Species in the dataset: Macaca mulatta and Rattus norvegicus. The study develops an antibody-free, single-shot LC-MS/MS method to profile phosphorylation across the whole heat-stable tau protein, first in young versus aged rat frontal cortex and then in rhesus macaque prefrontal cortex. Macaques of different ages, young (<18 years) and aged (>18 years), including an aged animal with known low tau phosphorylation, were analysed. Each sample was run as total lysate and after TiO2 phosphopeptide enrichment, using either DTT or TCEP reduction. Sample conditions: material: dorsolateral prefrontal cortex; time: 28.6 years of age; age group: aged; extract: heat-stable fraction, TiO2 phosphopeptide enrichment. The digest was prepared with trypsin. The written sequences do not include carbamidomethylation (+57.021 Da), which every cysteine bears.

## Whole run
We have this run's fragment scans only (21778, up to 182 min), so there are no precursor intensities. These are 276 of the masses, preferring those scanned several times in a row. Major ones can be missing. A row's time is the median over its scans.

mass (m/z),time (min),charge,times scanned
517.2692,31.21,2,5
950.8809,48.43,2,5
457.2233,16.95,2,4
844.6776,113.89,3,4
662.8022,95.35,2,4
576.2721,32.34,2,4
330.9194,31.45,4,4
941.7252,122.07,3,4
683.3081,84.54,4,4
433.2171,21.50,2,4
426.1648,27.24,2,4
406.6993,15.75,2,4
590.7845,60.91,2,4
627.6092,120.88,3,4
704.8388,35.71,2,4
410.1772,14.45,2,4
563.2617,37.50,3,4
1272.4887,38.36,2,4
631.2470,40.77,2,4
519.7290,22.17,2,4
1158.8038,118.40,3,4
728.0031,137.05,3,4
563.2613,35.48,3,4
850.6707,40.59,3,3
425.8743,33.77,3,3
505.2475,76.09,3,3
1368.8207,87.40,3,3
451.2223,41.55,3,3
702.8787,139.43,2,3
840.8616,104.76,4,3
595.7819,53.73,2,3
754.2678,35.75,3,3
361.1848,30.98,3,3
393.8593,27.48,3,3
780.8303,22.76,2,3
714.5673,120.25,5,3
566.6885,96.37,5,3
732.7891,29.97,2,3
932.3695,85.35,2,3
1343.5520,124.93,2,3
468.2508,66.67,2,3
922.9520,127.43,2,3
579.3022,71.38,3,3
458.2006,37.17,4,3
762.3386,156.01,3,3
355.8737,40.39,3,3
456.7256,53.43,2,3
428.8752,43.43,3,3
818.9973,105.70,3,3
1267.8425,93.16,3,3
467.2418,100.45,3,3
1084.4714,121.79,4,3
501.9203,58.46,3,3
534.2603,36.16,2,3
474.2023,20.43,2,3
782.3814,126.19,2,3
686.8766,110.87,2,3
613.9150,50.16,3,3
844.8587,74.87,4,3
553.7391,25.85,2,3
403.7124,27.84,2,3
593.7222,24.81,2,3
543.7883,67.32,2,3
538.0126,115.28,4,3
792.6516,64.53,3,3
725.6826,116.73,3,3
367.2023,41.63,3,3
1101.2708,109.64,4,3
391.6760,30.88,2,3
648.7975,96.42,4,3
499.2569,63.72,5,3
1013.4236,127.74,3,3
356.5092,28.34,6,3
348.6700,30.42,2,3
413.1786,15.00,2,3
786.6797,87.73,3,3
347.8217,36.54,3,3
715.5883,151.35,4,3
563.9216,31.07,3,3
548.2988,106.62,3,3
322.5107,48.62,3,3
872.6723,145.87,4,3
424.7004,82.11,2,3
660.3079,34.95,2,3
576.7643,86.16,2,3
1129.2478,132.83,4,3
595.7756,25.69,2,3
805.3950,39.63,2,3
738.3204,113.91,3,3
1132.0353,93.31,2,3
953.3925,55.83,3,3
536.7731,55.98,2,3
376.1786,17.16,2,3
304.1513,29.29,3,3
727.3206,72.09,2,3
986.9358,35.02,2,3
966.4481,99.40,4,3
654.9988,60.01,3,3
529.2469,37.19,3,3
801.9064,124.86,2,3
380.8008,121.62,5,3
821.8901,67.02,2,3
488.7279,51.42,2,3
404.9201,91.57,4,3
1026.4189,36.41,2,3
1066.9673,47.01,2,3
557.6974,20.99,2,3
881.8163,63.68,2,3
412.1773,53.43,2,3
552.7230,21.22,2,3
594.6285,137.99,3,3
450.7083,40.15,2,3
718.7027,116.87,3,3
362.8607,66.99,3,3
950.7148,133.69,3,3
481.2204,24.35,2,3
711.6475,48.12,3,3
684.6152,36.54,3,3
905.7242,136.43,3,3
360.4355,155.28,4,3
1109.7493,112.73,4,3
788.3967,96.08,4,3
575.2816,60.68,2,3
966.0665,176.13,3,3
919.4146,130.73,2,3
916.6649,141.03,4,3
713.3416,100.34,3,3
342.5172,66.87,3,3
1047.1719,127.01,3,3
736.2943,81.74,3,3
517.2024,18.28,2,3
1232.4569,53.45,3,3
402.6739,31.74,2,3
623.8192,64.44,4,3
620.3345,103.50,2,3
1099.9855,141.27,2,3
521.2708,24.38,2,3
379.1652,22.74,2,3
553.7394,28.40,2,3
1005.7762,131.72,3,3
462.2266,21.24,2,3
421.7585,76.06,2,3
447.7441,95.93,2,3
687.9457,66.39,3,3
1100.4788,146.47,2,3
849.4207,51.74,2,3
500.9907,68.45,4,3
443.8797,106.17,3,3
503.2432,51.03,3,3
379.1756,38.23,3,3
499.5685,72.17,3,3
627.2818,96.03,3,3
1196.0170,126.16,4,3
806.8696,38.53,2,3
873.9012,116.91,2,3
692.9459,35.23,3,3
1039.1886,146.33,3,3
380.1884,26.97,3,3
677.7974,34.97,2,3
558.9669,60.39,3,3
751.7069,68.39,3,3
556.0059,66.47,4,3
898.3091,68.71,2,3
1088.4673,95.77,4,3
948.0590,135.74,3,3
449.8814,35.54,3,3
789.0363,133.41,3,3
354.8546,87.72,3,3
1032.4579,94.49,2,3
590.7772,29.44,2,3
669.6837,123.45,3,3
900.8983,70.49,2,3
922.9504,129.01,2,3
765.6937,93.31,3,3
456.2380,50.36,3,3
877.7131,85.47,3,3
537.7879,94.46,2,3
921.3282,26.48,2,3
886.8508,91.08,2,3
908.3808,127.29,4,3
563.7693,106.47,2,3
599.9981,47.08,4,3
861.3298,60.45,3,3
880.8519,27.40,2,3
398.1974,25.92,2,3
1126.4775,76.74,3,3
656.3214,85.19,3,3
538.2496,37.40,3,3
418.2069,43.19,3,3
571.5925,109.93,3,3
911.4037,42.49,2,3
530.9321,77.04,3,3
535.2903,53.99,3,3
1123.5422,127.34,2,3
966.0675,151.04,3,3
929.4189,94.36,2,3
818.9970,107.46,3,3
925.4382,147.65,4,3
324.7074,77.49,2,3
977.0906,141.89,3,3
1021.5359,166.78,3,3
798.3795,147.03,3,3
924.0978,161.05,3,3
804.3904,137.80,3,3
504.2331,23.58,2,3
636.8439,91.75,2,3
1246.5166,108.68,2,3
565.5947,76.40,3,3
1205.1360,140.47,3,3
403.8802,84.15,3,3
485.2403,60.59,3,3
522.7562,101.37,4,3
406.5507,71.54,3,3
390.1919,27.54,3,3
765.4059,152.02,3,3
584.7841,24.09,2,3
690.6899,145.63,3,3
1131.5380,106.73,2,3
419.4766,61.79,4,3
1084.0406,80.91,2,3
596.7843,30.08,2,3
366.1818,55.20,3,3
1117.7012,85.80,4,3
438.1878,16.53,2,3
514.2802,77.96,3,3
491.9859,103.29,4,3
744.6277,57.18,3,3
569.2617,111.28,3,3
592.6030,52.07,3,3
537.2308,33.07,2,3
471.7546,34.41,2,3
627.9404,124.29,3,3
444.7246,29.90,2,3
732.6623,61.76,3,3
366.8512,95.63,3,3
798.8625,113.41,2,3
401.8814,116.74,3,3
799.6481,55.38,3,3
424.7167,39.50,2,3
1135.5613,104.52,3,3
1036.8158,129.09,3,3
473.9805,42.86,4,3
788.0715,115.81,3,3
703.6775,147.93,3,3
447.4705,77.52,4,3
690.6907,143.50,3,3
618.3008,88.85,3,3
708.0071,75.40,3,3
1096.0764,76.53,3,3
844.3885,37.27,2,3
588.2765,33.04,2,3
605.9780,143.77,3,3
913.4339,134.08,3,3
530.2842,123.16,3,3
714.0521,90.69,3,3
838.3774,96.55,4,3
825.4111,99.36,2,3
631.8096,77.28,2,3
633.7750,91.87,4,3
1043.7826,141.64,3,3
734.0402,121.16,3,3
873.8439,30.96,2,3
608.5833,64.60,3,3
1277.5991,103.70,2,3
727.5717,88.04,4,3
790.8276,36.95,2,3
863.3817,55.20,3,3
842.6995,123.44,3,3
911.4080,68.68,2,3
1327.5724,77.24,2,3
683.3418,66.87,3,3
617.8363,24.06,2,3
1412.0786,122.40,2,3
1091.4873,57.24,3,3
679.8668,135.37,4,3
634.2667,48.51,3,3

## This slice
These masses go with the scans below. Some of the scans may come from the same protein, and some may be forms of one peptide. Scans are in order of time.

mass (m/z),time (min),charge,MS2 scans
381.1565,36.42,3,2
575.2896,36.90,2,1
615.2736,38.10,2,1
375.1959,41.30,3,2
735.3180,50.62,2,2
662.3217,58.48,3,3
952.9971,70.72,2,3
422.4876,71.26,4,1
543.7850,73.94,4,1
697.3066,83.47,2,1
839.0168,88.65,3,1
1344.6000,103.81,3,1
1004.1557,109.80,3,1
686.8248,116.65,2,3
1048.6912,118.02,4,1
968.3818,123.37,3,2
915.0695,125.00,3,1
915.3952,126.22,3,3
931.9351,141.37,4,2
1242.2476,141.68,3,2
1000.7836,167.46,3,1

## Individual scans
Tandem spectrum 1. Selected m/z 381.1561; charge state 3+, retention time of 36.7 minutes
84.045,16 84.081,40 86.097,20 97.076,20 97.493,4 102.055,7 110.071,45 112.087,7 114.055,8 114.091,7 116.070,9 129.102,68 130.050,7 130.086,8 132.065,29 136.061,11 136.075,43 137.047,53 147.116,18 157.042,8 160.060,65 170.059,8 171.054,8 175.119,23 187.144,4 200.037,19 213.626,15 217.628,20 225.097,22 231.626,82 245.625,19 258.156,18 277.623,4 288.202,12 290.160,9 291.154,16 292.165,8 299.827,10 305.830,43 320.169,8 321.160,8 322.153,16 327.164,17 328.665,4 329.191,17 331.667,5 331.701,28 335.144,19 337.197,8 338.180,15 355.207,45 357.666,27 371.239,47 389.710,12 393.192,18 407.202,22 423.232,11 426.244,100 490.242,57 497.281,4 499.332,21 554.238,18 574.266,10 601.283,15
Match: HSIS[+79.9663]M[+15.9949]PAM[+15.9949]R
Confidence: firm, 98%
Matched peaks: y(4)-CH4SO 426.244, y(4) 490.242, immonium H 110.071, y(1) 175.119, b(4)-H3PO4 407.202, b(2) 225.097, immonium L/I 86.097, y(4)++ 245.625, b(5)-H3PO4 554.238, y(2)-CH4SO 258.156, y(3) 393.192, y(3)-CH4SO 329.191, y(2) 322.153, b(3) 338.180, y(4)-CH4SO++ 213.626, b(3)-H2O 320.169, immonium R-NH3 112.087, b(5)-H3PO4++ 277.623

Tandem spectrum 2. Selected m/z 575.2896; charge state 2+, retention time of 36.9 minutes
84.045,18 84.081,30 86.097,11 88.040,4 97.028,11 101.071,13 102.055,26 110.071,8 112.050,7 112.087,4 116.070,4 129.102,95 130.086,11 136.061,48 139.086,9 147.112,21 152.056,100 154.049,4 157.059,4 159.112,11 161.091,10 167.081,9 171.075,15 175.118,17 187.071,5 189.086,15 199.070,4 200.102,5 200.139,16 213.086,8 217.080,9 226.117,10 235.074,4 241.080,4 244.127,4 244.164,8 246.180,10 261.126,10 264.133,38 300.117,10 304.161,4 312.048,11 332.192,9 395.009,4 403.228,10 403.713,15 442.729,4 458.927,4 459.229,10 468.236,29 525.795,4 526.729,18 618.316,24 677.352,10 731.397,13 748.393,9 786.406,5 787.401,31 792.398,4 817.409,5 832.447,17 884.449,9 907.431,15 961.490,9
Match: TSETLSQAGQK
Confidence: firm, 99%
Matched peaks: y(1)-H2O 129.102, immonium K-NH3 84.081, immonium E 102.055, y(6) 618.316, y(1) 147.112, immonium E-H2O 84.045, y(8) 832.447, b(2)-H2O 171.075, b(2) 189.086, immonium Q 101.071, y(7) 731.397, y(1)-NH3 130.086, immonium L/I 86.097, b(3)-H2O 300.117, y(4) 403.228, a(2) 161.091, y(3) 332.192, y(9) 961.490

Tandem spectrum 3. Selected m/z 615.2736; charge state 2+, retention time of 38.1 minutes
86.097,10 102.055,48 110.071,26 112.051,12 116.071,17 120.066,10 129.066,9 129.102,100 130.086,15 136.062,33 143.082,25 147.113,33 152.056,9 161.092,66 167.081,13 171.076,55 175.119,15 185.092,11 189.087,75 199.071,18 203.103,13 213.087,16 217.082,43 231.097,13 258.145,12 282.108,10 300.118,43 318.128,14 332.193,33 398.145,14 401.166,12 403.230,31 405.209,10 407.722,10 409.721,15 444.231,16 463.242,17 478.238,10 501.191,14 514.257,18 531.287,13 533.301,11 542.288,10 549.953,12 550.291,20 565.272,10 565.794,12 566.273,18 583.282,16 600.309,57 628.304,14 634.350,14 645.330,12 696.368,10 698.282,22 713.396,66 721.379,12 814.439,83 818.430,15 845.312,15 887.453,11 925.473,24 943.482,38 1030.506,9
Relative to scan 2, the neutral mass is about 79.97 Da heavier. Recurring here: that scan's b(2), y(1), y(3) and y(4). Shifted by that mass: that scan's y(6) to 698.282.
Match: TSETLS[+79.9663]QAGQK
Confidence: firm, 99%
Matched peaks: y(1)-H2O 129.102, y(8)-H3PO4 814.439, b(2) 189.087, y(7)-H3PO4 713.396, a(2) 161.092, y(6)-H3PO4 600.309, b(2)-H2O 171.076, immonium E 102.055, b(3)-H2O 300.118, SE internal 217.082, y(9)-H3PO4 943.482, y(3) 332.193, y(1) 147.113, y(4) 403.230, y(6) 698.282, SE-H2O internal 199.071, b(5)-H2O 514.257, ET-H2O internal 213.087, y(1)-NH3 130.086, b(3) 318.128, ET internal 231.097, ET-CO internal 203.103, y(5) 531.287, b(4)-H2O 401.166, y(2)-NH3 258.145, y(8)-H3PO4++ 407.722, immonium L/I 86.097, y(10)-H3PO4 1030.506, AG internal 129.066

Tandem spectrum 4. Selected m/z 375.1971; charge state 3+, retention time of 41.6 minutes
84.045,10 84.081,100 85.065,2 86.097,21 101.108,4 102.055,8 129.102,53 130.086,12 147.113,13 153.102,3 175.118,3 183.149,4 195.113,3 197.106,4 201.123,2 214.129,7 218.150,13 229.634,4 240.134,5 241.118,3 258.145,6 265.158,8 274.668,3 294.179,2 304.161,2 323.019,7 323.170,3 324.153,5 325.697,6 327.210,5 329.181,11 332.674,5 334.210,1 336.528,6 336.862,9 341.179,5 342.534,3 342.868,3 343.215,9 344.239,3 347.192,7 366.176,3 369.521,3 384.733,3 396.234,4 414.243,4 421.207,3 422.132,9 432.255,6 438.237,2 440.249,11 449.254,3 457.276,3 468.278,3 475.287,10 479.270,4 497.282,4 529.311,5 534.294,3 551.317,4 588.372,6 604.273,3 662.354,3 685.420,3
Match: KET[+79.9663]PLKEAK
Confidence: firm, 99%
Matched peaks: immonium K-NH3 84.081, y(1)-H2O 129.102, immonium L/I 86.097, y(2) 218.150, y(1) 147.113, y(1)-NH3 130.086, y(3)-H2O 329.181, b(8)-H3PO4++ 440.249, immonium E-H2O 84.045, y(4) 475.287, b(3)-NH3 422.132, y(6)++ 343.215, immonium E 102.055, y(3) 347.192, b(2) 258.145, y(5) 588.372, b(3)-H3PO4 341.179, b(2)-H2O 240.134, b(5)-H3PO4 551.317, y(4)-NH3++ 229.634, a(1) 101.108, y(6) 685.420, y(8)-H3PO4++ 449.254, b(2)-NH3 241.118, prec-H3PO4+++ M+1 342.868, y(4)-H2O 457.276, prec-NH3+++ 369.521, PLKE internal 468.278, prec-H3PO4+++ 342.534, y(7)-H3PO4++ 384.733, y(2)-NH3 201.123, b(4)-H3PO4 438.237, y(6)-H2O++ 334.210

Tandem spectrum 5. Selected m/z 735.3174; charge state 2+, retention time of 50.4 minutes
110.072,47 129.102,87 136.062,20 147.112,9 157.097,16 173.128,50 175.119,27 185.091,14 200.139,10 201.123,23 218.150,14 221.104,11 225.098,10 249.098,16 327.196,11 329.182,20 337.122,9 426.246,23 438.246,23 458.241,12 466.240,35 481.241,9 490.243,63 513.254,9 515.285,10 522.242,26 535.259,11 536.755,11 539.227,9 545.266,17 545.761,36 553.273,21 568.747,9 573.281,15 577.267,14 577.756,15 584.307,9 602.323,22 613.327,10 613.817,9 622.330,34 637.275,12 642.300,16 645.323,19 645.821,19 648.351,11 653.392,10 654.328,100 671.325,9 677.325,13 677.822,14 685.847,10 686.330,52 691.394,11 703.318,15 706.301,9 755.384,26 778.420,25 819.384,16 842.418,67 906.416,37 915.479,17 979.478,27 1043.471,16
Relative to scan 1, this peptide measures about 328.17 Da heavier. The peaks in common include scan 1's y(1) and y(4). Shifted by that mass: that scan's b(2) to 553.273 (b(5) here).
Match: SIQHSIS[+79.9663]M[+15.9949]PAM[+15.9949]R
Confidence: firm, 99%
Matched peaks: y(4) 490.243, prec-H3PO4++ 686.330, a(2) 173.128, immonium H 110.072, y(8)-H3PO4 906.416, b(4) 466.240, y(1) 175.119, y(9)-H3PO4++ 522.242, a(4) 438.246, b(2) 201.123, y(4)-CH4SO 426.246, b(5) 553.273, b(3) 329.182, y(7)-H3PO4 819.384, y(9)-H3PO4 1043.471, y(5)-CH4SO 573.281, prec-CH4SO++ 703.318, y(5) 637.275, b(6)-H2O 648.351, b(5)-H2O 535.259, y(6)-H3PO4 706.301, b(9)++ 539.227

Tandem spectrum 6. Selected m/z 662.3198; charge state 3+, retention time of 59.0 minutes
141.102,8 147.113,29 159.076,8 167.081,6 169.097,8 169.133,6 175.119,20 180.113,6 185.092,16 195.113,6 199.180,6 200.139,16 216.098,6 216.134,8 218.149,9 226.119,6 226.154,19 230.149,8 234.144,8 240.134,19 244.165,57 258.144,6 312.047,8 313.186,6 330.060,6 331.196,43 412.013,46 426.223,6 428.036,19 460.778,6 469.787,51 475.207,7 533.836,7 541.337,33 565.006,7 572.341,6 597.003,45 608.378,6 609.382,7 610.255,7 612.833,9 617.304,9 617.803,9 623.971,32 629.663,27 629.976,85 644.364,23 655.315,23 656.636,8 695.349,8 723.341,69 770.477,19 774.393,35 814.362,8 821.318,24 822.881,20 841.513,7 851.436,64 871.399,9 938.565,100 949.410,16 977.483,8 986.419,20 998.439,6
Match: ADS[+79.9663]RES[+79.9663]LKPATKPLPSK
Confidence: firm, 99%
Matched peaks: y(9) 938.565, y(9)++ 469.787, y(3) 331.196, y(5) 541.337, y(1) 147.113, prec-H3PO4+++ 629.663, b(7)-H3PO4 821.318, y(7) 770.477, b(8)-H3PO4 949.410, y(2)-H2O 216.134, y(2) 234.144, a(2) 159.076, prec-NH3+++ 656.636, b(8)-H3PO4++ 475.207, y(8) 841.513, y(10)++ 533.836, y(9)-H2O++ 460.778, y(3)-H2O 313.186, PATKPL internal 608.378

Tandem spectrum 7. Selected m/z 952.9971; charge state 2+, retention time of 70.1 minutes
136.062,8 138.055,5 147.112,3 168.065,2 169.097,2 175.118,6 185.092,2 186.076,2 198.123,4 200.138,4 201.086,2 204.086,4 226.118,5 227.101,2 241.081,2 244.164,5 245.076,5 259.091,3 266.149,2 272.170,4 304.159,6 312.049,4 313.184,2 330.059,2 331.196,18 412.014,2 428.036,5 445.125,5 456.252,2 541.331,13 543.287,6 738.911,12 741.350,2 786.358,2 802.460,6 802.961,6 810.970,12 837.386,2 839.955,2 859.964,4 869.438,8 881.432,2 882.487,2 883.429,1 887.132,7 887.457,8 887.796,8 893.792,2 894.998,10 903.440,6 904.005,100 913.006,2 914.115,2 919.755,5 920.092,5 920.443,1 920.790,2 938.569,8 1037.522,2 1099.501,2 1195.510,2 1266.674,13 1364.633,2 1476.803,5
Relative to scan 6, the neutral mass is about 79.96 Da lighter. The peaks in common include scan 6's y(1), y(3), y(5) and y(9).
Match: ADSRES[+79.9663]LKPATKPLPSK
Confidence: tentative, 50%
Other possibilities: ADS[+79.9663]RESLKPATKPLPSK (speculative, 35%)
The doubt is over which residue is modified.
Matched peaks (best match): prec-H3PO4++ 904.005, y(3) 331.196, b(12)-H3PO4 1266.674, y(5) 541.331, y(15)-H3PO4++ 810.970, b(14)-H3PO4++ 738.911, y(9) 938.569, b(8)-H3PO4 869.438, b(14)-H3PO4 1476.803, y(15)++ 859.964, y(1) 147.112, PA internal 169.097, PS internal 185.092, b(7)-H3PO4 741.350, y(3)-H2O 313.184, b(12) 1364.633, b(10)-H3PO4 1037.522

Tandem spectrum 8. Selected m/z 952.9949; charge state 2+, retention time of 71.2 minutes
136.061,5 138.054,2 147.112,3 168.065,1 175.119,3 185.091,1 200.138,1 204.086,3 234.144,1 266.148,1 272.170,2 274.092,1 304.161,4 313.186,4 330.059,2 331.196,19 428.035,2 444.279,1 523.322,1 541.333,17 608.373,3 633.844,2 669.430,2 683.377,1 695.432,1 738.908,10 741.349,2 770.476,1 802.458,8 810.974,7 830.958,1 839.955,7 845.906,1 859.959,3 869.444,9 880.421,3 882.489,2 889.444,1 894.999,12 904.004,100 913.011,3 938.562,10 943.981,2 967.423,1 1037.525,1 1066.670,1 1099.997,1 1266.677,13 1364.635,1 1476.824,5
Compared with scan 6, the neutral mass is about 79.96 Da lighter. Shared peaks include that scan's y(1), y(2), y(3), y(5), y(7) and y(9).
Match: ADSRES[+79.9663]LKPATKPLPSK
Confidence: tentative, 50%
Other possibilities: ADS[+79.9663]RESLKPATKPLPSK (tentative, 45%)
The doubt is over which residue is modified.
Matched peaks (best match): prec-H3PO4++ 904.004, y(3) 331.196, y(5) 541.333, b(12)-H3PO4 1266.677, y(9) 938.562, b(14)-H3PO4++ 738.908, b(8)-H3PO4 869.444, y(15)-H3PO4++ 810.974, b(14)-H3PO4 1476.824, y(3)-H2O 313.186, y(15)++ 859.959, PATKPL internal 608.373, y(1) 147.112, prec-H2O++ 943.981, b(7)-H3PO4 741.349, y(6) 669.430, b(12)-H3PO4++ 633.844, b(10)-H3PO4 1037.525, y(7) 770.476, b(12) 1364.635, y(4) 444.279, y(5)-H2O 523.322, b(8) 967.423, b(16)-H3PO4++ 830.958, y(2) 234.144, y(10) 1066.670, PS internal 185.091

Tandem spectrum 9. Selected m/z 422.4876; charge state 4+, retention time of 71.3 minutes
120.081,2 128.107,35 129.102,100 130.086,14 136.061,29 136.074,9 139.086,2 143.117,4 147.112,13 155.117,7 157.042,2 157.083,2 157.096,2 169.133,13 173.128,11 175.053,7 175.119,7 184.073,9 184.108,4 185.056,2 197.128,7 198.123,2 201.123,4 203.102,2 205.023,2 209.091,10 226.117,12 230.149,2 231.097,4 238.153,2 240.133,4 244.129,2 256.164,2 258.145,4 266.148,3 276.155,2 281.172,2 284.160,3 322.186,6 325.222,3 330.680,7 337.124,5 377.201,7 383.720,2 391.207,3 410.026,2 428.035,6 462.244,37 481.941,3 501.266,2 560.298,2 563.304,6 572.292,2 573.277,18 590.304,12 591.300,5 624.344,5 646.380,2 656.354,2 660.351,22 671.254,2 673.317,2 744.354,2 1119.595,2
Match: DKPVKTETKPSVTEK
Confidence: firm, 99%
Matched peaks: y(1)-H2O 129.102, y(6) 660.351, y(1)-NH3 130.086, y(1) 147.112, b(2)-H2O 226.117, y(3) 377.201, y(6)++ 330.680, y(5) 563.304, y(11)++ 624.344, y(2)-H2O 258.145, PSV internal 284.160, y(13)+++ 481.941, KPV internal 325.222, b(7)-NH3++ 391.207, PSV-H2O internal 266.148, b(2) 244.129, y(2) 276.155, y(10) 1119.595, y(10)++ 560.298, y(9)-NH3++ 501.266

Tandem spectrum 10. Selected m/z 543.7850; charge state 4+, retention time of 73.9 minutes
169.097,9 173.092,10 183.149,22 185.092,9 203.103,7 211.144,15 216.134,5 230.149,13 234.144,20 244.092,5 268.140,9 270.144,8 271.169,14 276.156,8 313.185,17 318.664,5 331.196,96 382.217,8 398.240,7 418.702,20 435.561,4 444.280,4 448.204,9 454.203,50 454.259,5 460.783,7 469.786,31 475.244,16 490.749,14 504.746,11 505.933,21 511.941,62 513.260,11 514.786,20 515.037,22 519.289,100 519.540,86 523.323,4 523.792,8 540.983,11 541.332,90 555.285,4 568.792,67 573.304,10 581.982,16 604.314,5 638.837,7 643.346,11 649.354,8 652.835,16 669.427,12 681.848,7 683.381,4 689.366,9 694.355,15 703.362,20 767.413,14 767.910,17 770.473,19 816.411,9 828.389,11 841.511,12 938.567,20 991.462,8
Compared with scan 6, the neutral mass is about 187.17 Da heavier. Recurring here: scan 6's y(2), y(3), y(5), y(7), y(8), y(9) and y(9)++.
Match: [-17.0265]-QRADSRES[+79.9663]LKPATKPLPSK
Confidence: tentative, 55%
Other possibilities: [-17.0265]-QRADS[+79.9663]RESLKPATKPLPSK (tentative, 45%)
The doubt is over which residue is modified.
Matched peaks (best match): prec-H3PO4++++ 519.289, y(3) 331.196, y(5) 541.332, prec-H3PO4++++ M+1 519.540, b(10)-H3PO4++ 568.792, b(4) 454.203, y(9)++ 469.786, PL-CO internal 183.149, y(2) 234.144, b(13)-H3PO4++ 703.362, y(9) 938.567, y(7) 770.473, y(3)-H2O 313.185, b(14)-H3PO4++ M+1 767.910, b(12)-H3PO4++ 652.835, PL internal 211.144, y(5)++ 271.169, b(14)-H3PO4++ 767.413, TK internal 230.149, y(8) 841.511, y(6) 669.427, b(9)-H3PO4++ 504.746, AT internal 173.092, b(8)-H3PO4++ 448.204, PA internal 169.097, PS internal 185.092, b(2) 268.140, PAT internal 270.144, y(9)-H2O++ 460.783, KPAT internal 398.240, y(2)-H2O 216.134, y(4) 444.280, y(5)-H2O 523.323

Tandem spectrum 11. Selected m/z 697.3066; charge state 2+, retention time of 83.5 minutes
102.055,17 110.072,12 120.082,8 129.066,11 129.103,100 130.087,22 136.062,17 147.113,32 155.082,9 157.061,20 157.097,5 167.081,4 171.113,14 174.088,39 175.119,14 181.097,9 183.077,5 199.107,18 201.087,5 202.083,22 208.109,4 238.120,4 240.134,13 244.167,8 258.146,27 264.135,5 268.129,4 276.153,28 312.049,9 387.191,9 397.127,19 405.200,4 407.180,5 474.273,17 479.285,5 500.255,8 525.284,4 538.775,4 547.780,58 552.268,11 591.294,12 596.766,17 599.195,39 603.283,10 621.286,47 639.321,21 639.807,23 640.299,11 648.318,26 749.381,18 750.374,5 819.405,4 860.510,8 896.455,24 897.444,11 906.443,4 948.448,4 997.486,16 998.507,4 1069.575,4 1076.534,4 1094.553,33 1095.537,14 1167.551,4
Match: NSPTFKS[+79.9663]FEEK
Confidence: firm, 99%
Matched peaks: y(1)-H2O 129.103, y(9)-H3PO4++ 547.780, y(5)-H3PO4 621.286, a(2) 174.088, y(9)-H3PO4 1094.553, y(1) 147.113, y(2) 276.153, y(2)-H2O 258.146, prec-H3PO4++ 648.318, y(7)-H3PO4 896.455, y(1)-NH3 130.087, b(2) 202.083, y(6)-H3PO4 749.381, PT internal 199.107, PTFK internal 474.273, y(9)++ 596.766, immonium E 102.055, PT-CO internal 171.113, y(10)-H3PO4++ 591.294, y(4) 552.268, PT-H2O internal 181.097, y(3)-H2O 387.191, immonium F 120.082, y(3) 405.200

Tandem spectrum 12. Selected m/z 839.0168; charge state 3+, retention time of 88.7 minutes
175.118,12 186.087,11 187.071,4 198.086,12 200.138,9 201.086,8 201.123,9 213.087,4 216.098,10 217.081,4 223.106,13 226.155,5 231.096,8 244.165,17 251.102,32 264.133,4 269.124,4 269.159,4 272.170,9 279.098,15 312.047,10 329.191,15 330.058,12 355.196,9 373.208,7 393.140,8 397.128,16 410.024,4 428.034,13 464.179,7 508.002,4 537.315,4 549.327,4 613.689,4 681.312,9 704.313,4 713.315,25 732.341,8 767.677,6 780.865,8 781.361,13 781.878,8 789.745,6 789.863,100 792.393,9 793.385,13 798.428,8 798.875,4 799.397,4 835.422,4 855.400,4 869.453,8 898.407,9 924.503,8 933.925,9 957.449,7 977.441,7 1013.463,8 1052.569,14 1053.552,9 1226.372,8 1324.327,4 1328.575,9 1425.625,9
Match: DYNASASTIS[+79.9663]PPSSM[+15.9949]EEDKFSR
Confidence: fair, 65%
Other possibilities: DYNASAS[+79.9663]TISPPSSM[+15.9949]EEDKFSR (speculative, 15%); DYNASAST[+79.9663]ISPPSSM[+15.9949]EEDKFSR (speculative, 10%)
The doubt is over which residue is modified.
Matched peaks (best match): a(2) 251.102, y(12)++ 713.315, b(2) 279.098, y(1) 175.118, y(16)-H3PO4++ 898.407, y(17)-H3PO4++ 933.925, y(11) 1328.575, y(12) 1425.625, b(3) 393.140, y(18)-H3PO4++ 977.441, b(4) 464.179, ASTI internal 373.208, y(12)-H2O++ 704.313, y(4) 537.315, y(4)++ 269.159

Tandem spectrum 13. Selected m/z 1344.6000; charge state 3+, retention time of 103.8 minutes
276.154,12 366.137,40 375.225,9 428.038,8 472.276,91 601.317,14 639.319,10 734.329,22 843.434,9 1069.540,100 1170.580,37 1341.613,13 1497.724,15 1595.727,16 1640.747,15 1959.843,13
Match: ETEVTKGPAESPDEGITTTEGEGECEQTPEELEPVEK
Confidence: good, 90%
Matched peaks: y(9) 1069.540, y(4) 472.276, y(10) 1170.580, b(16) 1640.747, y(5) 601.317, y(17) 1959.843, b(13) 1341.613, y(2) 276.154, y(3) 375.225, y(7) 843.434

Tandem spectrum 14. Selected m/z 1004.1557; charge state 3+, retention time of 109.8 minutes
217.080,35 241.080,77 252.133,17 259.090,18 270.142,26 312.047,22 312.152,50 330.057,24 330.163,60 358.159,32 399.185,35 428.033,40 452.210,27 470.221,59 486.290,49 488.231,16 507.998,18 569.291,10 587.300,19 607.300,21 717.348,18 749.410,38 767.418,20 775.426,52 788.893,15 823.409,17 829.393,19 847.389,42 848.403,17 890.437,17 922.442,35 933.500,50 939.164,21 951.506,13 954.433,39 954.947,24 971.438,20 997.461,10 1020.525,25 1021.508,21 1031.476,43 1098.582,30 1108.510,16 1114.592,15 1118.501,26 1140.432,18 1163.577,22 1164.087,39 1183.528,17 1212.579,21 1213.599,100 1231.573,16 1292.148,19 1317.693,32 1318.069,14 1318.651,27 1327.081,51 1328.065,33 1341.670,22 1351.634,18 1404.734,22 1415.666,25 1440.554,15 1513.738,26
Match: DTISAVSGGKLS[+79.9663]PSKSPSLSPSPPS[+79.9663]PLEK
Confidence: tentative, 60%
Other possibilities: DTISAVS[+79.9663]GGKLSPSKSPSLSPSPPS[+79.9663]PLEK (speculative, 10%); DTISAVSGGKLSPSKS[+79.9663]PSLSPSPPS[+79.9663]PLEK (speculative, 10%); DTISAVSGGKLSPS[+79.9663]KSPSLSPSPPS[+79.9663]PLEK (speculative, 5%)
The doubt is over which residue is modified.
Matched peaks (best match): y(11)-H2O 1213.599, b(3) 330.163, b(5)-H2O 470.221, b(3)-H2O 312.152, y(9)-H3PO4 933.500, y(4) 486.290, y(9) 1031.476, y(7) 847.389, y(23)-H3PO4++ M+1 1164.087, y(7)-H3PO4 749.410, b(4)-H2O 399.185, b(2) 217.080, y(13)-H3PO4 1317.693, b(12)-H3PO4 1098.582, y(10) 1118.501, y(10)-H3PO4 1020.525, y(13) 1415.666, y(14)-H3PO4 1404.734, y(23)-H3PO4++ 1163.577, y(11)-H2O++ 607.300, y(23)++ 1212.579, b(6) 587.300, y(7)-H2O 829.393, y(26)-H3PO4++ 1292.148, b(18)++ 890.437, b(5) 488.231, y(11) 1231.573, b(6)-H2O 569.291

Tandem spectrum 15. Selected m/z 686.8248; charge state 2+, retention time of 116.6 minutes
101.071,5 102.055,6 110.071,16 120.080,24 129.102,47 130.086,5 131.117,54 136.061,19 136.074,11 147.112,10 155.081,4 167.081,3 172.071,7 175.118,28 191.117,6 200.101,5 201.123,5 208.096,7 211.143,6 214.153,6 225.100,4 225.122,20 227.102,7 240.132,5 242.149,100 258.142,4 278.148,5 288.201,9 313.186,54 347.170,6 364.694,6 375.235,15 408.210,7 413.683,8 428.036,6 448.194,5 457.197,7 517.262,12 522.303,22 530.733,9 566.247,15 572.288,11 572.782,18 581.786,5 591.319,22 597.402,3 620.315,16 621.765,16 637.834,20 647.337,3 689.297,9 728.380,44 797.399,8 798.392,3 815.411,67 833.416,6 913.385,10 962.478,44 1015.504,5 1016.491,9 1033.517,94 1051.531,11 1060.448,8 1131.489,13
Match: LQAFSHS[+79.9663]FSIR
Confidence: firm, 99%
Matched peaks: b(2) 242.149, y(9)-H3PO4 1033.517, y(7)-H3PO4 815.411, b(3) 313.186, y(8)-H3PO4 962.478, y(6)-H3PO4 728.380, y(1) 175.118, immonium F 120.080, y(5)-H3PO4 591.319, y(4) 522.303, prec-H3PO4++ 637.834, b(2)-NH3 225.122, immonium H 110.071, y(10)-NH3++ 621.765, y(9)++ 566.247, y(3) 375.235, y(9) 1131.489, y(9)-H3PO4++ 517.262, y(7) 913.385, y(2) 288.201, y(8)++ 530.733, y(5) 689.297, y(8) 1060.448, y(6)++ 413.683, y(7)-H3PO4++ 408.210, y(7)++ 457.197, y(6)-H3PO4++ 364.694, QAF internal 347.170, a(2) 214.153, SI internal 201.123, y(7)-H2O++ 448.194, QA internal 200.101, immonium Q 101.071

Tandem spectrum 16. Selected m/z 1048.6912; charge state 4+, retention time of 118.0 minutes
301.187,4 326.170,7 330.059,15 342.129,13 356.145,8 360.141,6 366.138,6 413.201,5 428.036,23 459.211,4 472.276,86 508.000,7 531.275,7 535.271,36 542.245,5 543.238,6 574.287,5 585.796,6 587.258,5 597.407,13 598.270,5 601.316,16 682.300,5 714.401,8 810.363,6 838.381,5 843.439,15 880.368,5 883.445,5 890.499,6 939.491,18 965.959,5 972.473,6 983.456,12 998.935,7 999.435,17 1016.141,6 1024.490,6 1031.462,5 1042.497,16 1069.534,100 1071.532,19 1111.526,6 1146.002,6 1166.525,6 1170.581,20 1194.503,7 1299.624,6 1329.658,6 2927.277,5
Match: ETEVTKGPAES[+79.9663]PDEGIT[+79.9663]TTEGEGECEQTPEELEPVEK
Confidence: speculative, 35%
Other possibilities: ETEVTKGPAES[+79.9663]PDEGITTT[+79.9663]EGEGECEQTPEELEPVEK (speculative, 25%); ETEVTKGPAES[+79.9663]PDEGITT[+79.9663]TEGEGECEQTPEELEPVEK (speculative, 25%)
The doubt is over which residue is modified.
Matched peaks (best match): y(9) 1069.534, y(4) 472.276, y(9)++ 535.271, y(10) 1170.581, b(10) 1042.497, y(5) 601.316, y(7) 843.439, b(3)-H2O 342.129, PEE internal 356.145, y(6) 714.401, EPV internal 326.170, y(20)++ 1146.002, y(10)++ 585.796, y(8) 972.473, b(3) 360.141, b(10)-H2O 1024.490, b(11)-H3PO4 1111.526, b(8)-NH3++ 413.201, PEELE internal 598.270, b(5)-H2O 542.245, b(4) 459.211

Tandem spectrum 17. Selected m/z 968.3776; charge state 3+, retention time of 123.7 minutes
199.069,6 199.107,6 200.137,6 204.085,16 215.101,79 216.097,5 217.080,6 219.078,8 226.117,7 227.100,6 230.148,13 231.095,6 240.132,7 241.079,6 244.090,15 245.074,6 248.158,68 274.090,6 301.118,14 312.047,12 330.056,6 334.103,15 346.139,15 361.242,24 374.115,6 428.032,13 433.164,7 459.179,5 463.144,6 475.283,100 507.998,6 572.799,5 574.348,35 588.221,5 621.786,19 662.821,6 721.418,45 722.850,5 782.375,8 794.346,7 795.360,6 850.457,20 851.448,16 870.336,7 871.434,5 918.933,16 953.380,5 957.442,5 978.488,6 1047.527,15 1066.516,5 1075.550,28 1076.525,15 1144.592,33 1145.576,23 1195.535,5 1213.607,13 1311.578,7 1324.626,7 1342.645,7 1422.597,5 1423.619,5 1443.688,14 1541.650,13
Match: DVMSDETNNEETES[+79.9663]PS[+79.9663]QEFVNITK
Confidence: fair, 75%
Other possibilities: DVMSDETNNEET[+79.9663]ESPS[+79.9663]QEFVNITK (speculative, 5%); DVMSDET[+79.9663]NNEETESPS[+79.9663]QEFVNITK (speculative, 5%)
The doubt is over which residue is modified.
Matched peaks (best match): y(4) 475.283, b(2) 215.101, y(2) 248.158, y(6) 721.418, y(5) 574.348, y(10)-H3PO4 1144.592, y(3) 361.242, y(7) 850.457, y(10)++ 621.786, b(3) 346.139, MSD internal 334.103, NE internal 244.090, y(2)-H2O 230.148, MS internal 219.078, y(11)-H3PO4 1311.578, DE-CO internal 217.080, MSDE internal 463.144, DE internal 245.074, ET internal 231.095, y(10)-H3PO4++ 572.799, TN internal 216.097, ETNN internal 459.179

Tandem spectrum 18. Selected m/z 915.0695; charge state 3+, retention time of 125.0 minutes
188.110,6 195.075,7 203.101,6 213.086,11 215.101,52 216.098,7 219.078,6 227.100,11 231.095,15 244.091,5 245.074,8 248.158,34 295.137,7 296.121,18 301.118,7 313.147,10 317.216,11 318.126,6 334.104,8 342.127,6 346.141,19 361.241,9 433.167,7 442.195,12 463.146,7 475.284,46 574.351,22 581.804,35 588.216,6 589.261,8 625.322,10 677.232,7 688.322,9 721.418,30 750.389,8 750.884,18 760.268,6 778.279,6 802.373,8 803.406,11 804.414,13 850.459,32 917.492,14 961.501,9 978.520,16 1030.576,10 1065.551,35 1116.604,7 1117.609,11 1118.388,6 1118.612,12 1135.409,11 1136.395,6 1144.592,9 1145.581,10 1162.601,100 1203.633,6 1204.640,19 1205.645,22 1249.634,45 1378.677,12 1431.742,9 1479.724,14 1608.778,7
Match: DVMSDETNNEETESPSQEFVNITK
Confidence: firm, 99%
Matched peaks: y(10) 1162.601, b(2) 215.101, y(4) 475.284, y(11) 1249.634, y(10)++ 581.804, y(9) 1065.551, y(2) 248.158, y(7) 850.459, y(6) 721.418, y(5) 574.351, b(3) 346.141, y(8) 978.520, ET internal 231.095, y(13) 1479.724, y(12) 1378.677, b(10) 1135.409, ET-H2O internal 213.086, y(10)-NH3 1145.581, y(11)++ 625.322, PSQ internal 313.147, y(10)-H2O 1144.592, y(3) 361.241, y(8)-NH3 961.501, PSQEFV internal 688.322, MSD internal 334.104, DE internal 245.074, b(6) 677.232, y(14) 1608.778, PSQ-H2O internal 295.137, b(4) 433.167, MSDE internal 463.146, b(7) 778.279, MS internal 219.078, TES internal 318.126, b(7)-H2O 760.268, ET-CO internal 203.101, b(10)-NH3 1118.388, NE internal 244.091

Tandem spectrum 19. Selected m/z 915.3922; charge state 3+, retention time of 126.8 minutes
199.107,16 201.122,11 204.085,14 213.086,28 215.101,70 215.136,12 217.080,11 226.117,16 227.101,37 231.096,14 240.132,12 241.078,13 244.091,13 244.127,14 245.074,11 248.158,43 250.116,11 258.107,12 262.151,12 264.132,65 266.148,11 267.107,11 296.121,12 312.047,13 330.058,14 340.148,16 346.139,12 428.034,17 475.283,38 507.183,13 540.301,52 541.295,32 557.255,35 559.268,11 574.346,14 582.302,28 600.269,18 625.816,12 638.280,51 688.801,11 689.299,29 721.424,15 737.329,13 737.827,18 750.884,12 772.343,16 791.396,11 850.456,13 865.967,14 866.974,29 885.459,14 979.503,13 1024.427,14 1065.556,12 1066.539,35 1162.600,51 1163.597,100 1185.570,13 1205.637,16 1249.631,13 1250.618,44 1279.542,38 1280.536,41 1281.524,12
Against scan 18, the neutral mass is about 0.97 Da heavier. Shared peaks include scan 18's b(2), b(3), y(2), y(4), y(5), y(6) and y(7). Shifted by that mass, divided by the ion's charge: scan 18's y(8) to 979.503, y(9) to 1066.539, y(10)++ to 582.302, y(11) to 1250.618, y(11)++ to 625.816.
Match: DVMSDETNNEETESPSQ[+0.9840]EFVNITK
Confidence: good, 85%
Matched peaks: y(10) 1163.597, b(2) 215.101, y(11) 1250.618, y(2) 248.158, y(4) 475.283, y(9) 1066.539, y(10)++ 582.302, y(6) 721.424, y(5) 574.346, y(8) 979.503, y(7) 850.456, b(3) 346.139, y(11)++ 625.816

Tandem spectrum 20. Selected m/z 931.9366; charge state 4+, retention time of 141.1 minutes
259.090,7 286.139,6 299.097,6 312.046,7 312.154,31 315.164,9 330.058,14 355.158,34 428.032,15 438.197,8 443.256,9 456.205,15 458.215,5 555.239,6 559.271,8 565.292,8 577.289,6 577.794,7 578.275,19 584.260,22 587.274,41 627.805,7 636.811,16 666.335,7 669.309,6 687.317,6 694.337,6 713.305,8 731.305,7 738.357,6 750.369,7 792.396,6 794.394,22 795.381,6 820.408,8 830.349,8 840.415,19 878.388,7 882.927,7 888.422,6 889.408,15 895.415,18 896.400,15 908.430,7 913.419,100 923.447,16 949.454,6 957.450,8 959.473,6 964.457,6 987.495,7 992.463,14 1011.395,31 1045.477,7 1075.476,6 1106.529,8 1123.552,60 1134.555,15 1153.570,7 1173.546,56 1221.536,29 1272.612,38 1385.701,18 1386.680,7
Match: VGGTKPAGGDFGEVLNSAANASATTTEPLPEQTQES[+79.9663]L
Confidence: fair, 80%
Other possibilities: VGGTKPAGGDFGEVLNSAANASATTTEPLPEQT[+79.9663]QESL (speculative, 10%)
The doubt is over which residue is modified.
Matched peaks (best match): y(8)-H3PO4 913.419, y(10)-H3PO4 1123.552, b(13) 1173.546, b(13)++ 587.274, b(14) 1272.612, PEQ internal 355.158, y(8) 1011.395, y(10) 1221.536, PEQTQ internal 584.260, b(10) 840.415, b(13)-H2O++ 578.275, b(15) 1385.701, b(14)++ 636.811, PEQT internal 456.205, b(22)-NH3++ 992.463, b(4) 315.164, b(5) 443.256, y(5)-H3PO4 559.271, PLPEQ internal 565.292, PEQTQE internal 713.305, b(21)++ 957.450, b(18)-H2O++ 820.408, b(14)-H2O++ 627.805, b(11) 987.495, b(16)++ 750.369, y(2) 299.097, y(6)-H3PO4 687.317, GEV internal 286.139, y(4)-H3PO4 458.215

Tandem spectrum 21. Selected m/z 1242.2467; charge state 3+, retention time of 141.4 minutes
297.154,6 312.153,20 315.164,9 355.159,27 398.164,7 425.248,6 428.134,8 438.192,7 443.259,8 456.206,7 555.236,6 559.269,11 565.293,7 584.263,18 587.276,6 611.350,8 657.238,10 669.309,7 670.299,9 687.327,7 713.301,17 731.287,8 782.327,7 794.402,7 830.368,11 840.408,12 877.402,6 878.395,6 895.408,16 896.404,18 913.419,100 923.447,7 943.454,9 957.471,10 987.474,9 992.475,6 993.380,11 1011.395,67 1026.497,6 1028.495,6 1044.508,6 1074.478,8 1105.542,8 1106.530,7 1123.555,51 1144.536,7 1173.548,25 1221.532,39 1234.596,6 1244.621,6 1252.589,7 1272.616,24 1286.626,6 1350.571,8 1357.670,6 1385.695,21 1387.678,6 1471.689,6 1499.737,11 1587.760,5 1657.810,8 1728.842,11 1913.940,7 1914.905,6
Match: VGGTKPAGGDFGEVLNSAANASATTTEPLPEQTQES[+79.9663]L
Confidence: fair, 80%
Other possibilities: VGGTKPAGGDFGEVLNSAANASATTTEPLPEQT[+79.9663]QESL (speculative, 20%)
The doubt is over which residue is modified.
Matched peaks (best match): y(8)-H3PO4 913.419, y(8) 1011.395, y(10)-H3PO4 1123.555, y(10) 1221.532, PEQ internal 355.159, b(13) 1173.548, b(14) 1272.616, b(15) 1385.695, PEQTQ internal 584.263, PEQTQE internal 713.301, b(10) 840.408, b(19) 1728.842, y(8)-H2O 993.380, b(16) 1499.737, y(5)-H3PO4 559.269, b(21)++ 957.471, y(5) 657.238, b(4) 315.164, b(11) 987.474, b(7) 611.350, y(3) 428.134, b(18) 1657.810, b(5) 443.259, y(11) 1350.571, y(6)-H3PO4 687.327, PEQT internal 456.206, PLPEQ internal 565.293, b(27)++ 1252.589, b(21) 1913.940, PAGGD internal 398.164, b(22)-NH3++ 992.475, a(14) 1244.621, b(12)-H2O 1026.497, b(12) 1044.508, b(4)-H2O 297.154, b(5)-H2O 425.248, b(13)++ 587.276, b(29)++ 1357.670

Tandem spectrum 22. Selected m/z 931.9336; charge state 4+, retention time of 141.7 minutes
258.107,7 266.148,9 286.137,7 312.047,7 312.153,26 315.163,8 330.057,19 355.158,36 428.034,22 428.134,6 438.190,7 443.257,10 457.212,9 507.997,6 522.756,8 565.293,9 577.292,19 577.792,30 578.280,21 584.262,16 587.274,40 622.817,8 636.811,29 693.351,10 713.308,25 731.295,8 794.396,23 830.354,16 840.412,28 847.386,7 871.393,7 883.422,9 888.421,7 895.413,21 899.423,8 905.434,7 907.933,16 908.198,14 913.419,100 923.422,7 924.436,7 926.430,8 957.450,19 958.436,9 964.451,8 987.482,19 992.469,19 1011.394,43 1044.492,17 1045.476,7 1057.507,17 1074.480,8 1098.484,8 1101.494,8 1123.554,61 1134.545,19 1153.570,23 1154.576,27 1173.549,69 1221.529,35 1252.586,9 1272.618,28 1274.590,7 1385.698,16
Match: VGGTKPAGGDFGEVLNSAANASATTTEPLPEQTQES[+79.9663]L
Confidence: fair, 65%
Other possibilities: VGGTKPAGGDFGEVLNSAANASATTTEPLPEQT[+79.9663]QESL (speculative, 20%)
The doubt is over which residue is modified.
Matched peaks (best match): y(8)-H3PO4 913.419, b(13) 1173.549, y(10)-H3PO4 1123.554, y(8) 1011.394, b(13)++ 587.274, PEQ internal 355.158, y(10) 1221.529, b(14)++ 636.811, b(10) 840.412, b(14) 1272.618, PEQTQE internal 713.308, b(11) 987.482, b(22)-NH3++ 992.469, b(12) 1044.492, PEQTQ internal 584.262, b(15) 1385.698, b(5) 443.257, b(15)++ 693.351, PLPEQ internal 565.293, b(27)++ 1252.586, b(4) 315.163, b(12)++ 522.756, EQ internal 258.107, GEV internal 286.137, y(3) 428.134

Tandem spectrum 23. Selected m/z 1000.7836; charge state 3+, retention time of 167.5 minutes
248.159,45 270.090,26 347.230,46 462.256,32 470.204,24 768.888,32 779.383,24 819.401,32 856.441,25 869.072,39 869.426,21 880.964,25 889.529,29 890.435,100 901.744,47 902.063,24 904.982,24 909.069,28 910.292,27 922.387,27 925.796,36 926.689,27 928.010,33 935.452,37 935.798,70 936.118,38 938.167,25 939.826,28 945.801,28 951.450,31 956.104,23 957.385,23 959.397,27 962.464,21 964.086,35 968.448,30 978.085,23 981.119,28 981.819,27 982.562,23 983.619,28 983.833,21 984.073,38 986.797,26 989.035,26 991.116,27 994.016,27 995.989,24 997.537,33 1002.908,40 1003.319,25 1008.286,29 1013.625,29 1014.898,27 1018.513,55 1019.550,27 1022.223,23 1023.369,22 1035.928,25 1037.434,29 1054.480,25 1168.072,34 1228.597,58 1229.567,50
Match: S[+79.9663]LMSS[+79.9663]PEDLTKDFEELKAEEVDVTK
Confidence: tentative, 55%
Other possibilities: S[+79.9663]LMS[+79.9663]SPEDLTKDFEELKAEEVDVTK (speculative, 20%); SLMS[+79.9663]S[+79.9663]PEDLTKDFEELKAEEVDVTK (speculative, 10%)
The doubt is over which residue is modified.
Matched peaks (best match): y(8) 890.435, y(3) 347.230, y(2) 248.159, y(20)++ 1168.072, y(17)++ 997.537, y(13)++ 768.888, y(7) 819.401, y(4) 462.256

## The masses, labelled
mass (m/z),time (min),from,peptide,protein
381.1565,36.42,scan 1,HSIS[+79.9663]M[+15.9949]PAM[+15.9949]R,TPD52
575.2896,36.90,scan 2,TSETLSQAGQK,TPD52
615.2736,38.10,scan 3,TSETLS[+79.9663]QAGQK,TPD52
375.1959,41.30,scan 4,KET[+79.9663]PLKEAK,Microtubule-associated protein 1B (G7MU92)
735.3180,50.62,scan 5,SIQHSIS[+79.9663]M[+15.9949]PAM[+15.9949]R,TPD52
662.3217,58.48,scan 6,ADS[+79.9663]RES[+79.9663]LKPATKPLPSK,Microtubule-associated protein 1B (G7MU92)
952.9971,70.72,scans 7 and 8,ADSRES[+79.9663]LKPATKPLPSK (site uncertain),Microtubule-associated protein 1B (G7MU92)
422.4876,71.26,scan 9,DKPVKTETKPSVTEK,Microtubule-associated protein 1B (G7MU92)
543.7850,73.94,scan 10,[-17.0265]-QRADSRES[+79.9663]LKPATKPLPSK (site uncertain),Microtubule-associated protein 1B (G7MU92)
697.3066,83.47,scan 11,NSPTFKS[+79.9663]FEEK,TPD52
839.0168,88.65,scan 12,DYNASASTIS[+79.9663]PPSSM[+15.9949]EEDKFSR (site uncertain),Microtubule-associated protein 1B (G7MU92)
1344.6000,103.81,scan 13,ETEVTKGPAESPDEGITTTEGEGECEQTPEELEPVEK,Microtubule-associated protein 1B (G7MU92)
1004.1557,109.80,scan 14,DTISAVSGGKLS[+79.9663]PSKSPSLSPSPPS[+79.9663]PLEK (site uncertain),Microtubule-associated protein 1B (G7MU92)
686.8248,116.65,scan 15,LQAFSHS[+79.9663]FSIR,TPD52
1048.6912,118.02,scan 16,ETEVTKGPAES[+79.9663]PDEGIT[+79.9663]TTEGEGECEQTPEELEPVEK (site uncertain),Microtubule-associated protein 1B (G7MU92)
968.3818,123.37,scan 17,DVMSDETNNEETES[+79.9663]PS[+79.9663]QEFVNITK (site uncertain),Microtubule-associated protein 1B (G7MU92)
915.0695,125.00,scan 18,DVMSDETNNEETESPSQEFVNITK,Microtubule-associated protein 1B (G7MU92)
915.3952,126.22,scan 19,DVMSDETNNEETESPSQ[+0.9840]EFVNITK,Microtubule-associated protein 1B (G7MU92)
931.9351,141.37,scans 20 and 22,VGGTKPAGGDFGEVLNSAANASATTTEPLPEQTQES[+79.9663]L (site uncertain),TPD52
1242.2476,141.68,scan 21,VGGTKPAGGDFGEVLNSAANASATTTEPLPEQTQES[+79.9663]L (site uncertain),TPD52
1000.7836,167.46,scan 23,S[+79.9663]LMSS[+79.9663]PEDLTKDFEELKAEEVDVTK (site uncertain),Microtubule-associated protein 1B (G7MU92)

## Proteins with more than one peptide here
- Scans 1, 2, 3, 5, 11, 15, 20, 21 and 22: 6 peptides of Tumor protein D52 (TPD52, A0A5F7ZU92). These scans cover residues 252-262, 283-316 and 324-360 of its 360 residues.
- Scans 4, 6, 7, 8, 9, 10, 12, 13, 14, 16, 17, 18, 19 and 23: 9 peptides of Microtubule-associated protein 1B (EGK_16567, G7MU92). These scans cover residues 537-555, 591-605, 702-710, 828-852, 881-917, 1141-1164, 1199-1220 and 1241-1269 of its 2468 residues.